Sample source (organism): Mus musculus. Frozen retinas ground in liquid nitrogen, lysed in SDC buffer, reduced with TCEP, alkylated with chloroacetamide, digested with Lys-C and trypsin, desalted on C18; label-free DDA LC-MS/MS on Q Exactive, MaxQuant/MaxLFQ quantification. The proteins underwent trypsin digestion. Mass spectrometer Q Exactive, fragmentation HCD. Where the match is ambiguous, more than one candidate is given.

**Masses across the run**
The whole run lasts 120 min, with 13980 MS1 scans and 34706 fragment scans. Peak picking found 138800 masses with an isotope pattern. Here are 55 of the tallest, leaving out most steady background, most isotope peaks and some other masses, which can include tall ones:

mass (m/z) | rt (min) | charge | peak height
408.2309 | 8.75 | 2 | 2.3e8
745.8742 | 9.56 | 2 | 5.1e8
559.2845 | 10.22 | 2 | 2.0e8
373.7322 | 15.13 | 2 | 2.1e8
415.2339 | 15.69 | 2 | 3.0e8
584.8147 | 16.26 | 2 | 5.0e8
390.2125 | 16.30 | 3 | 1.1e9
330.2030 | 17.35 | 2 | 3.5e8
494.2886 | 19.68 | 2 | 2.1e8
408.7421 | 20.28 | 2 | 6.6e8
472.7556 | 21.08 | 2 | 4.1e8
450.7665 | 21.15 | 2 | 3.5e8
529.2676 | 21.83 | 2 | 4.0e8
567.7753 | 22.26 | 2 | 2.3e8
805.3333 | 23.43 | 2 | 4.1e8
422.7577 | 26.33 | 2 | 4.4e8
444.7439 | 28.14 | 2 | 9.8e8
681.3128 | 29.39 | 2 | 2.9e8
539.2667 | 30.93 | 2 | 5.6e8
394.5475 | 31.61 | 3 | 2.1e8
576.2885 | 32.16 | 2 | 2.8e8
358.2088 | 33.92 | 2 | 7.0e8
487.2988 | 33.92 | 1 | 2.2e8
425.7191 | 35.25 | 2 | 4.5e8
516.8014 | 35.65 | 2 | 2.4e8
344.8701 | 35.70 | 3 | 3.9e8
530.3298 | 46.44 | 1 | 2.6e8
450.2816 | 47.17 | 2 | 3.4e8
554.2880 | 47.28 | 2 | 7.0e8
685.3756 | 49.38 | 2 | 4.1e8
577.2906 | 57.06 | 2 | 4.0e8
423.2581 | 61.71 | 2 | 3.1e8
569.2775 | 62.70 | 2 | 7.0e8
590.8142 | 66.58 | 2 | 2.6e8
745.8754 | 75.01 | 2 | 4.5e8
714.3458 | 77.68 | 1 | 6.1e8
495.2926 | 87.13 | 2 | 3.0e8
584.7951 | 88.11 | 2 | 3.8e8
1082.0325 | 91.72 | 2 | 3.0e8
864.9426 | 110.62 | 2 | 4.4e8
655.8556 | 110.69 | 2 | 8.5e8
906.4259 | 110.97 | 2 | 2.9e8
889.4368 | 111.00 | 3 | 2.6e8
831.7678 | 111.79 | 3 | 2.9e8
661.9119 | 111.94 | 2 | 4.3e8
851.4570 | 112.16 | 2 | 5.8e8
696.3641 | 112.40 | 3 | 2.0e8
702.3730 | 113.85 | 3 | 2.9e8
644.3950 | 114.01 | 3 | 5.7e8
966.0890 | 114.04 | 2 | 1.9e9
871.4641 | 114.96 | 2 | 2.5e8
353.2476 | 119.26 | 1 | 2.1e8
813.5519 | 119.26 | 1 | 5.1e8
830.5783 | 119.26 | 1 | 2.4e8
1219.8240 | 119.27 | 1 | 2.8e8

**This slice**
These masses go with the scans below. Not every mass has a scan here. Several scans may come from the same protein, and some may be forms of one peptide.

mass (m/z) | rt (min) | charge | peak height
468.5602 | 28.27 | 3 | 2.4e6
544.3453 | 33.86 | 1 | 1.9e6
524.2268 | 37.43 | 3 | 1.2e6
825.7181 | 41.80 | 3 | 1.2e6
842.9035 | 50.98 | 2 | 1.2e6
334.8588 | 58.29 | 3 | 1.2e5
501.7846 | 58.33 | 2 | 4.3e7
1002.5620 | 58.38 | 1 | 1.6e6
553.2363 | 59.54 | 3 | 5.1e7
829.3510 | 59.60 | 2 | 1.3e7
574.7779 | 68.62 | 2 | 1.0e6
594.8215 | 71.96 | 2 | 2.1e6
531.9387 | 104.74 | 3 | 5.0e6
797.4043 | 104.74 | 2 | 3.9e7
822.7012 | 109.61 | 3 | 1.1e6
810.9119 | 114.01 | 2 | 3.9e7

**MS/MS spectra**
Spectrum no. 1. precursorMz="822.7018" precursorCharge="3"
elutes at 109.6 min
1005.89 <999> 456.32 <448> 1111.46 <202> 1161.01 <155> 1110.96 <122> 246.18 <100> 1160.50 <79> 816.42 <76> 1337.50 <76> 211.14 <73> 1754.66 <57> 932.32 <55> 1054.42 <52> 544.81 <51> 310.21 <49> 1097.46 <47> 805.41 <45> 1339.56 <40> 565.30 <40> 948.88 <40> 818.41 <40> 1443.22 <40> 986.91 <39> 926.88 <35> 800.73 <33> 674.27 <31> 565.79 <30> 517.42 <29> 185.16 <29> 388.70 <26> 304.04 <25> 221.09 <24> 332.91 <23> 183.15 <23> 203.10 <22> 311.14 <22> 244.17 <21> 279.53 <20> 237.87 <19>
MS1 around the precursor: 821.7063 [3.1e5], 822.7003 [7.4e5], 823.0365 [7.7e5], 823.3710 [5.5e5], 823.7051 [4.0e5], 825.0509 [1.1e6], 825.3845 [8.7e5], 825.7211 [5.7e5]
Annotated peaks:
1005.89 → b16^2
456.32 → y4
1111.46 → b18^2 isotope
1161.01 → b19^2 isotope
1110.96 → b18^2
246.18 → y2
1160.50 → b19^2
1337.50 → b10
211.14 → PL internal
932.32 → b7
1054.42 → b17^2
310.21 → PLV internal
565.30 → y10^2
304.04 → b2
183.15 → PL-CO internal
Likeliest peptide: C(+39.99)C(+57.02)EEVRDYIEERSGEDPLVK
Confidence in the match: uncertain
Runners-up: nothing close
From: Guanine nucleotide-binding protein G(T) subunit gamma-T1 (Gngt1, Q61012), if the peptide is right

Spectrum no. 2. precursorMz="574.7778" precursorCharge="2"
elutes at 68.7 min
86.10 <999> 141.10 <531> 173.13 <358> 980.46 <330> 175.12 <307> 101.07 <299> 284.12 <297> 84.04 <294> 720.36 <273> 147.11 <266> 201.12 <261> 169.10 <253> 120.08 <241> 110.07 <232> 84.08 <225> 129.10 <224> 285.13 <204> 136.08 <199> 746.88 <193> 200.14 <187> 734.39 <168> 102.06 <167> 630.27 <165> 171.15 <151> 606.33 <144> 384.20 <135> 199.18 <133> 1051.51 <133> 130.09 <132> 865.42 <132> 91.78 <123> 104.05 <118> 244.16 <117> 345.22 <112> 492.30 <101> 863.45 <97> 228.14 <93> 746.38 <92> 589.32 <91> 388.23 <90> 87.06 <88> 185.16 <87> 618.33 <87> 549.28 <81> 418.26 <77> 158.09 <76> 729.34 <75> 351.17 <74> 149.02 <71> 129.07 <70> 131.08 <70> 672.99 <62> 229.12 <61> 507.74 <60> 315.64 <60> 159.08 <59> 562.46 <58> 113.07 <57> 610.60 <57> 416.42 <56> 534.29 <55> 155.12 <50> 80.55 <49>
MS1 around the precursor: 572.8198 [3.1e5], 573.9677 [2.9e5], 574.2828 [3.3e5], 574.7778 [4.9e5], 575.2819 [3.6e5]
Annotated peaks:
86.10 → L/I immonium
141.10 → a2
980.46 → y8
175.12 → y1
101.07 → Q immonium
284.12 → b3
84.04 → Q-NH3 immonium
169.10 → b2
120.08 → F immonium
734.39 → y6
606.33 → y5
1051.51 → y9
865.42 → y7
104.05 → M immonium
345.22 → y3
492.30 → y4
87.06 → N immonium
158.09 → y1-NH3
Likeliest peptide: PADMQNFGLR
Confidence in the match: secure
Runners-up: nothing close
From: SWI/SNF complex subunit SMARCC2 (Smarcc2, Q6PDG5)

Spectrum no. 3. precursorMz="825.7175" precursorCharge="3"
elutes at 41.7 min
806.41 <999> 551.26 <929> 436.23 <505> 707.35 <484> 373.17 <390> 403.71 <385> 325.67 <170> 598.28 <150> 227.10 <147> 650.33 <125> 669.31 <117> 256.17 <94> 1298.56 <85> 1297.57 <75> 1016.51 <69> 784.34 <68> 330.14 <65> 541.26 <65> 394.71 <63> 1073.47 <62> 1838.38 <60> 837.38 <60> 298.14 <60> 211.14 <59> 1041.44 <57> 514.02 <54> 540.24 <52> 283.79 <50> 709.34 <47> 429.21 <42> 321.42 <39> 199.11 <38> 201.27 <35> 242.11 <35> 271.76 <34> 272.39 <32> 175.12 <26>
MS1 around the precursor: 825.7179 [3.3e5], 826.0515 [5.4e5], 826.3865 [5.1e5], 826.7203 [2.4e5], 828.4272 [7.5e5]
Annotated peaks: no assignments
Likeliest peptide: not identified

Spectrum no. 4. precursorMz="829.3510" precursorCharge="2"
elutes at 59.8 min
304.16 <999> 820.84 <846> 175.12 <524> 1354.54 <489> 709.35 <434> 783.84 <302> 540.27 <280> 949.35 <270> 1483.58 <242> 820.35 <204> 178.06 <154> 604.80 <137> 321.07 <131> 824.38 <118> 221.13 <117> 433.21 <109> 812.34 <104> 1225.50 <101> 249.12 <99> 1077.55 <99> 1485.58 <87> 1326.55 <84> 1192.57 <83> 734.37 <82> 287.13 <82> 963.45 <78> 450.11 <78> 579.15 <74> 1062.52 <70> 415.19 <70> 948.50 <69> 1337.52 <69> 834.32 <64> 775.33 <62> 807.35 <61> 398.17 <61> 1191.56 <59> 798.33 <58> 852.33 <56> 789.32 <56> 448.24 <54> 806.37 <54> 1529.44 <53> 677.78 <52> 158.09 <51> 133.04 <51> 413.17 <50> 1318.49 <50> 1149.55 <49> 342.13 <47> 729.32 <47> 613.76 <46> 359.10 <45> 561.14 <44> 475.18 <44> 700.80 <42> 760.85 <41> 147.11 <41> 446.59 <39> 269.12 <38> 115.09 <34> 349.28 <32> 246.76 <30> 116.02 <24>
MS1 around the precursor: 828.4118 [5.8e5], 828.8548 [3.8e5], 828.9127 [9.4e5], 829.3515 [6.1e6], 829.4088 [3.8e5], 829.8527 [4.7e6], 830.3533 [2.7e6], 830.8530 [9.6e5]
Annotated peaks:
304.16 → y2
820.84 → prec-NH3^2
175.12 → y1
1354.54 → b10
709.35 → y5
540.27 → y8^2
949.35 → b7
1483.58 → b11
820.35 → prec-H2O^2
604.80 → y9^2
321.07 → b2
824.38 → y6
433.21 → y3
1225.50 → b9
1326.55 → a10
1192.57 → y9-NH3 isotope
287.13 → y2-NH3
963.45 → y7-NH3
450.11 → b3
579.15 → b4
1062.52 → y8-NH3
415.19 → y3-H2O
1337.52 → b10-NH3
834.32 → b6
807.35 → y6-NH3
1191.56 → y9-NH3
806.37 → y6-H2O
677.78 → b10^2
158.09 → y1-NH3
133.04 → a1
561.14 → b4-H2O
475.18 → b7^2
Likeliest peptide: C(+57.02)C(+57.02)EEVRDYIEER
Confidence in the match: secure
Runners-up: nothing close
From: Guanine nucleotide-binding protein G(T) subunit gamma-T1 (Gngt1, Q61012)

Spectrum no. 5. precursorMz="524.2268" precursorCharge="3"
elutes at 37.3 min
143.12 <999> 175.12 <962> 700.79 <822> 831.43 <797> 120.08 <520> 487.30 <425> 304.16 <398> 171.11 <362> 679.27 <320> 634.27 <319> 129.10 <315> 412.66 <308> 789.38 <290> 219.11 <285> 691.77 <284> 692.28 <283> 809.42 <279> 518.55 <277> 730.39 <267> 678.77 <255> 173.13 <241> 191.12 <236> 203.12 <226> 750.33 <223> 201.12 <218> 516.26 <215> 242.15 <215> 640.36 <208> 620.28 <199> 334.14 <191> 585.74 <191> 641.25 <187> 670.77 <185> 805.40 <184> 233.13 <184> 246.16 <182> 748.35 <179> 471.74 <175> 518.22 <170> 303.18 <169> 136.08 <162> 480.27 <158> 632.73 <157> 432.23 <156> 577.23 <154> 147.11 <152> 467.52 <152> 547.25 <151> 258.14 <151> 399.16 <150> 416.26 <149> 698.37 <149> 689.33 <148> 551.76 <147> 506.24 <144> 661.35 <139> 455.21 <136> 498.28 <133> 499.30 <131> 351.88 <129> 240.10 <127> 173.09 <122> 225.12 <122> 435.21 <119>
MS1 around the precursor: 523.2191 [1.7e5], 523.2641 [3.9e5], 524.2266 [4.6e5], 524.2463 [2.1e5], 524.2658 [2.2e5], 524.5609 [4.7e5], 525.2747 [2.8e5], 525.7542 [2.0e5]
Annotated peaks:
143.12 → a2
175.12 → y1
700.79 → y12^2
304.16 → y2
171.11 → b2
634.27 → y5
691.77 → y12-H2O^2
692.28 → y12-NH3^2
518.55 → prec-NH3^3
750.33 → y13^2
585.74 → y10^2
641.25 → y11-H2O^2
518.22 → prec-H2O^3
577.23 → y10-NH3^2
467.52 → y12^3
547.25 → y4
Likeliest peptide: AVTEQGAELSNEER + a calcium ion in place of two protons (+37.947 Da) (site open)
Confidence in the match: probable
Runners-up: nothing close
From: 14-3-3 protein theta (Ywhaq, P68254)

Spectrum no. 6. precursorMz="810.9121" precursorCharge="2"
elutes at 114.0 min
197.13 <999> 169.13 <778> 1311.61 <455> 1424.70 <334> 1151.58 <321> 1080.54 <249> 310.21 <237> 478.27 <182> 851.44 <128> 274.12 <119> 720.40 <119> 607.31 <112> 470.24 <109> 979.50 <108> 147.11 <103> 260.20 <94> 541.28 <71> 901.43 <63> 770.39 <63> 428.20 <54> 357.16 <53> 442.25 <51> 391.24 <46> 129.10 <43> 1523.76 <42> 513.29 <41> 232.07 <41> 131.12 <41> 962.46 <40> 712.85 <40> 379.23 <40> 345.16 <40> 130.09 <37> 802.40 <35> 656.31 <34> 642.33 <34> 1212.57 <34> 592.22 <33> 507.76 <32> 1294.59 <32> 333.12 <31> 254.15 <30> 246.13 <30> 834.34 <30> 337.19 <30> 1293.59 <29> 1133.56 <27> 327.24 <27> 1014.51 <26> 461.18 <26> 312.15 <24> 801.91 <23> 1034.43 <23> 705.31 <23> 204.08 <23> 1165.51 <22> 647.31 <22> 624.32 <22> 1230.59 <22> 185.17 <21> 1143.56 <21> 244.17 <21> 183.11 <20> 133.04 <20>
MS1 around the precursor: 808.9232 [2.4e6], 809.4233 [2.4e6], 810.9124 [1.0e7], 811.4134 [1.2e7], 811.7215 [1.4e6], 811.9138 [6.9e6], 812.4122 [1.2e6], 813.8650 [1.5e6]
Annotated peaks:
197.13 → b2
169.13 → a2
1311.61 → y11
1424.70 → y12
1151.58 → y10
1080.54 → y9
310.21 → b3
478.27 → y4
851.44 → y7
274.12 → IC(+57.02) internal
720.40 → y6
607.31 → y5
470.24 → b4
979.50 → y8
147.11 → y1
260.20 → y2
541.28 → b5
901.43 → b8
770.39 → b7
442.25 → a4
391.24 → y3
129.10 → y1-H2O
1523.76 → y13
513.29 → a5
232.07 → C(+57.02)A internal
962.46 → y8-NH3
712.85 → y12^2
345.16 → IC(+57.02)A internal
130.09 → y1-NH3
802.40 → prec-NH3^2
656.31 → y11^2
642.33 → b6
1212.57 → b11-H2O
1294.59 → y11-NH3
333.12 → C(+57.02)AT internal
246.13 → IC(+57.02)-CO internal
1293.59 → y11-H2O
1133.56 → y10-H2O
1014.51 → b9
801.91 → prec-H2O^2
204.08 → C(+57.02)A-CO internal
647.31 → y11-H2O^2
624.32 → b6-H2O
1230.59 → b11
1143.56 → b10
133.04 → C(cam) immonium
Likeliest peptide: PVIC(+57.02)ATQMLESMIK
Confidence in the match: probable
Runners-up: nothing close
From: Pyruvate kinase PKM (Pkm, P52480)

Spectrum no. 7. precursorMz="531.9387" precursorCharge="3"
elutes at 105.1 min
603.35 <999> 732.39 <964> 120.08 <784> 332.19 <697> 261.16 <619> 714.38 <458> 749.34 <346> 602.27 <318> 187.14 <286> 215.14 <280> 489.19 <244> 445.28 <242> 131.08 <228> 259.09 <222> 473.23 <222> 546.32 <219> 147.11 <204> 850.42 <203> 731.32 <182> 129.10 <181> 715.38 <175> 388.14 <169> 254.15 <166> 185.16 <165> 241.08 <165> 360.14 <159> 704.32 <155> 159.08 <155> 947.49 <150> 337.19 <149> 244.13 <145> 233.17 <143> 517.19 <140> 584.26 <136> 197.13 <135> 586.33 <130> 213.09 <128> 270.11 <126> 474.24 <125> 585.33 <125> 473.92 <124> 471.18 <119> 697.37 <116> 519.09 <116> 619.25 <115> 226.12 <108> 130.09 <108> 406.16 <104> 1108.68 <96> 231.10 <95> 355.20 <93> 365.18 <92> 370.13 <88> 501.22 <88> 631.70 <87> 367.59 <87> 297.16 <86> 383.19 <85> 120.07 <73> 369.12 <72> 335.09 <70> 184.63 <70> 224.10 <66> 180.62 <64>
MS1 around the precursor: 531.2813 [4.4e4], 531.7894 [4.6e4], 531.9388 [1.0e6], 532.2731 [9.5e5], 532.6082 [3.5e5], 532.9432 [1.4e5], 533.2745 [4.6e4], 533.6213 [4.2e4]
Annotated peaks:
603.35 → y6
732.39 → y7
120.08 → F immonium
332.19 → y3
261.16 → y2
714.38 → y7-H2O
749.34 → b6
602.27 → b5
187.14 → a2
215.14 → b2
489.19 → TEEE internal
445.28 → y4
131.08 → y2^2
259.09 → EE internal
473.23 → b4
546.32 → y5
147.11 → y1
731.32 → b6-H2O
129.10 → y1-H2O
241.08 → EE-H2O internal
159.08 → GT internal
244.13 → y2-NH3
584.26 → b5-H2O
197.13 → b2-H2O
586.33 → y6-NH3
213.09 → TE-H2O internal
585.33 → y6-H2O
130.09 → y1-NH3
406.16 → EEF internal
231.10 → TE internal
Likeliest peptide: LTEEEFIEGTLANK
Confidence in the match: secure
Runners-up: nothing close
From: Recoverin (Rcvrn, P34057)

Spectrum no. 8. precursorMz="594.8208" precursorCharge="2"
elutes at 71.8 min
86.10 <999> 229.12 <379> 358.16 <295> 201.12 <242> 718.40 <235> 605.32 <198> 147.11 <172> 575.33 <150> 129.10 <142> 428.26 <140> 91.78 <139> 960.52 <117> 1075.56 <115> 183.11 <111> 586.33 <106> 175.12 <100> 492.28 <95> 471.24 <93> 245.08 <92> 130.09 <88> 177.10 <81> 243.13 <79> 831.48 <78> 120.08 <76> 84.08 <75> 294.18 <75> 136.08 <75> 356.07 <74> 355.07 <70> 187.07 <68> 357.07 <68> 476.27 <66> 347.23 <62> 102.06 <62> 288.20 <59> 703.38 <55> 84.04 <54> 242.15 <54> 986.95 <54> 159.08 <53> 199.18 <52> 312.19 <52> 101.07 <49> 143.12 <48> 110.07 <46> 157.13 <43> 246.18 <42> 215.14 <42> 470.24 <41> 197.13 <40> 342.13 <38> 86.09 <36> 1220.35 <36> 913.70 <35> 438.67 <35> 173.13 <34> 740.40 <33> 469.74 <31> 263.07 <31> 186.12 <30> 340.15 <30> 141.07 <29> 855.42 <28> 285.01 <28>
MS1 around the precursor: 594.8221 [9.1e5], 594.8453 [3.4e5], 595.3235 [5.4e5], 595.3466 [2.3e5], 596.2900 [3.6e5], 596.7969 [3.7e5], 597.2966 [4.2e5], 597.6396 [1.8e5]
Annotated peaks:
86.10 → L/I immonium
229.12 → b2
358.16 → b3
201.12 → a2
718.40 → y6
605.32 → y5
147.11 → y1
129.10 → y1-H2O
960.52 → y8
471.24 → b4
245.08 → DE internal
130.09 → y1-NH3
243.13 → EL internal
831.48 → y7
84.08 → K-NH3 immonium
476.27 → y4
347.23 → y3
102.06 → E immonium
84.04 → E-H2O immonium
246.18 → y2
215.14 → EL-CO internal
340.15 → b3-H2O
Likeliest peptide: IDELIEETVK
Confidence in the match: secure
Runners-up: nothing close
From: Calcium-dependent secretion activator 1 (Cadps, Q80TJ1)

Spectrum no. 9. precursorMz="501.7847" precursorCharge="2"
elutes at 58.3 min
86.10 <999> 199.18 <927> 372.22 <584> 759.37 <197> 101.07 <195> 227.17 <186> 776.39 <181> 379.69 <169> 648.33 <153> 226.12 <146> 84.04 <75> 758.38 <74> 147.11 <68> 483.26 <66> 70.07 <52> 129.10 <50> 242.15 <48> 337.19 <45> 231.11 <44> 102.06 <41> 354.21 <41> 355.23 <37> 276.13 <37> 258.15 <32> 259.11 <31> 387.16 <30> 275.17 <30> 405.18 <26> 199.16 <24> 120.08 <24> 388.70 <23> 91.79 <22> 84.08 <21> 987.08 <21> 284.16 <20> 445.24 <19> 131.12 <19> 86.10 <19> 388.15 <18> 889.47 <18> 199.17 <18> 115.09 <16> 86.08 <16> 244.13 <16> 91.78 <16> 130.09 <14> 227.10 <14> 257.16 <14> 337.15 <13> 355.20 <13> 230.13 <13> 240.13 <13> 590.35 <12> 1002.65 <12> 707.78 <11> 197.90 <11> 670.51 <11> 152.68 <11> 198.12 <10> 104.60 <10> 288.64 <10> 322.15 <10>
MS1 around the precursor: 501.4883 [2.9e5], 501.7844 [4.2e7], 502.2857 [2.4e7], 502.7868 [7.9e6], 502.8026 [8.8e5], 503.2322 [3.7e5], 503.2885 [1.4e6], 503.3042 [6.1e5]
Annotated peaks:
86.10 → L/I immonium
199.18 → a2
372.22 → y3
759.37 → y6-NH3
101.07 → Q immonium
227.17 → b2
776.39 → y6
379.69 → y6-H2O^2
648.33 → y5
226.12 → PQ internal
84.04 → E-H2O immonium
758.38 → y6-H2O
147.11 → y1
483.26 → y4-H2O
70.07 → P immonium
129.10 → y1-H2O
242.15 → IQ internal
102.06 → E immonium
354.21 → y3-H2O
355.23 → b3
276.13 → QF internal
258.15 → y2-NH3
387.16 → QFE-H2O internal
275.17 → y2
405.18 → QFE internal
120.08 → F immonium
388.70 → y6^2
84.08 → K-NH3 immonium
445.24 → y7^2
889.47 → y7
130.09 → y1-NH3
227.10 → EP internal
257.16 → y2-H2O
355.20 → y3-NH3
198.12 → PQ-CO internal
Likeliest peptide: LIQFEPQK
Confidence in the match: secure
Runners-up: nothing close
From: Recoverin (Rcvrn, P34057)

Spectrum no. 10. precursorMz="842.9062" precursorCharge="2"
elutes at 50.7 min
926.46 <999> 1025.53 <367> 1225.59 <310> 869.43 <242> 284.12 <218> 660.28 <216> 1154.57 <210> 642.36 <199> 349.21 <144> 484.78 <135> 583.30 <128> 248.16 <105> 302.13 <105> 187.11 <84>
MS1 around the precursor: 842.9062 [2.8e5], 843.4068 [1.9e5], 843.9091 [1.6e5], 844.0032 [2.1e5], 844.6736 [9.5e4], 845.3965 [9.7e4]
Annotated peaks:
926.46 → y9
1025.53 → y10
1225.59 → y12
869.43 → y8
284.12 → b3-H2O
660.28 → b7
1154.57 → y11
349.21 → y3
583.30 → y5
248.16 → y2
302.13 → b3
187.11 → SV internal
Likeliest peptide: DSVSAAEVGTGQYATTK
Confidence in the match: secure
Runners-up: nothing close
From: Band 4.1-like protein 3 (Epb41l3, Q9WV92)

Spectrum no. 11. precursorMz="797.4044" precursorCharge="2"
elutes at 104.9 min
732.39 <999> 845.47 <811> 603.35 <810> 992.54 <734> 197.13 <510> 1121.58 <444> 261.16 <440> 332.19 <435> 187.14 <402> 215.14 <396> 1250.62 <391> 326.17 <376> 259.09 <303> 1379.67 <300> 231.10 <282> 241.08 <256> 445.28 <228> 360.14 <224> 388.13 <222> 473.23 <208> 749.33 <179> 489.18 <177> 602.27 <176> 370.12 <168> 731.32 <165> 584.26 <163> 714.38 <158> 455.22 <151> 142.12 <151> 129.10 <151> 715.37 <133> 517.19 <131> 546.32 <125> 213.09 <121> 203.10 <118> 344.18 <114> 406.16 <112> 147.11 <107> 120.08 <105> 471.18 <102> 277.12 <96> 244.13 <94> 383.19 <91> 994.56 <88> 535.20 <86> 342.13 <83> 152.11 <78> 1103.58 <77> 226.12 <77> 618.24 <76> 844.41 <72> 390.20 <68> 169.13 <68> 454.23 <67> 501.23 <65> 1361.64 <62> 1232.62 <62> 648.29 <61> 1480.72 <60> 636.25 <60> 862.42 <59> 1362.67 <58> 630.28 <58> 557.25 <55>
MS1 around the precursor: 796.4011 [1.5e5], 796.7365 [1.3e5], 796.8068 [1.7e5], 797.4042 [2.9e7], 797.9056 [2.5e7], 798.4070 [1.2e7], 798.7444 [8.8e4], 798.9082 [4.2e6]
Same neutral mass as scan 7, in a different charge state and at about the same time. Recurring here: that scan's b6, y1, y2, y3, y4, y5, y6 and y7.
Annotated peaks:
732.39 → y7
845.47 → y8
603.35 → y6
992.54 → y9
197.13 → b2-H2O
1121.58 → y10
261.16 → y2
332.19 → y3
187.14 → a2
215.14 → b2
1250.62 → y11
326.17 → b3-H2O
259.09 → EE internal
1379.67 → y12
231.10 → TE internal
241.08 → EE-H2O internal
445.28 → y4
360.14 → TEE internal
388.13 → EEE internal
473.23 → b4
749.33 → b6
489.18 → TEEE internal
602.27 → b5
370.12 → EEE-H2O internal
731.32 → b6-H2O
584.26 → b5-H2O
714.38 → y7-H2O
455.22 → b4-H2O
129.10 → y1-H2O
715.37 → y7-NH3
546.32 → y5
213.09 → TE-H2O internal
203.10 → TE-CO internal
344.18 → b3
406.16 → EEF internal
147.11 → y1
120.08 → F immonium
277.12 → EF internal
244.13 → y2-NH3
535.20 → EEEF internal
342.13 → TEE-H2O internal
1103.58 → y10-H2O
844.41 → b7-H2O
390.20 → EFI internal
1361.64 → y12-H2O
1232.62 → y11-H2O
1480.72 → y13
862.42 → b7
Likeliest peptide: LTEEEFIEGTLANK
Confidence in the match: secure
Runners-up: nothing close
From: Recoverin (Rcvrn, P34057)

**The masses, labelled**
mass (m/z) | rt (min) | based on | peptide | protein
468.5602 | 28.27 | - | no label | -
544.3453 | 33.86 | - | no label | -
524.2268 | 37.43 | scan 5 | AVTEQGAELSNEER, carrying a calcium ion in place of two protons (+37.947 Da) at an undetermined site | Ywhaq
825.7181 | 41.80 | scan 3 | no label | -
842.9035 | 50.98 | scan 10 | DSVSAAEVGTGQYATTK | Epb41l3
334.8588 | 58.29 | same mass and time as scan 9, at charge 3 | LIQFEPQK | Rcvrn
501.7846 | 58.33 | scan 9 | LIQFEPQK | Rcvrn
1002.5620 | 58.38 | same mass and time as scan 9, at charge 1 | LIQFEPQK | Rcvrn
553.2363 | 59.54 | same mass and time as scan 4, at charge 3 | C(+57.02)C(+57.02)EEVRDYIEER | Gngt1
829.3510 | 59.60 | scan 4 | C(+57.02)C(+57.02)EEVRDYIEER | Gngt1
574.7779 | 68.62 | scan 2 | PADMQNFGLR | Smarcc2
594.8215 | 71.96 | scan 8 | IDELIEETVK | Cadps
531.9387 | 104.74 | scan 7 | LTEEEFIEGTLANK | Rcvrn
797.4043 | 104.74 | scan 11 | LTEEEFIEGTLANK | Rcvrn
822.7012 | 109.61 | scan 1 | C(+39.99)C(+57.02)EEVRDYIEERSGEDPLVK (only a guess) | Gngt1, if the peptide is right
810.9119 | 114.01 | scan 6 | PVIC(+57.02)ATQMLESMIK | Pkm

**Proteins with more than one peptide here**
- Scans 7, 9 and 11: 2 peptides of Recoverin (Rcvrn, P34057). These scans cover residues 167-180 and 185-192 of its 202 residues.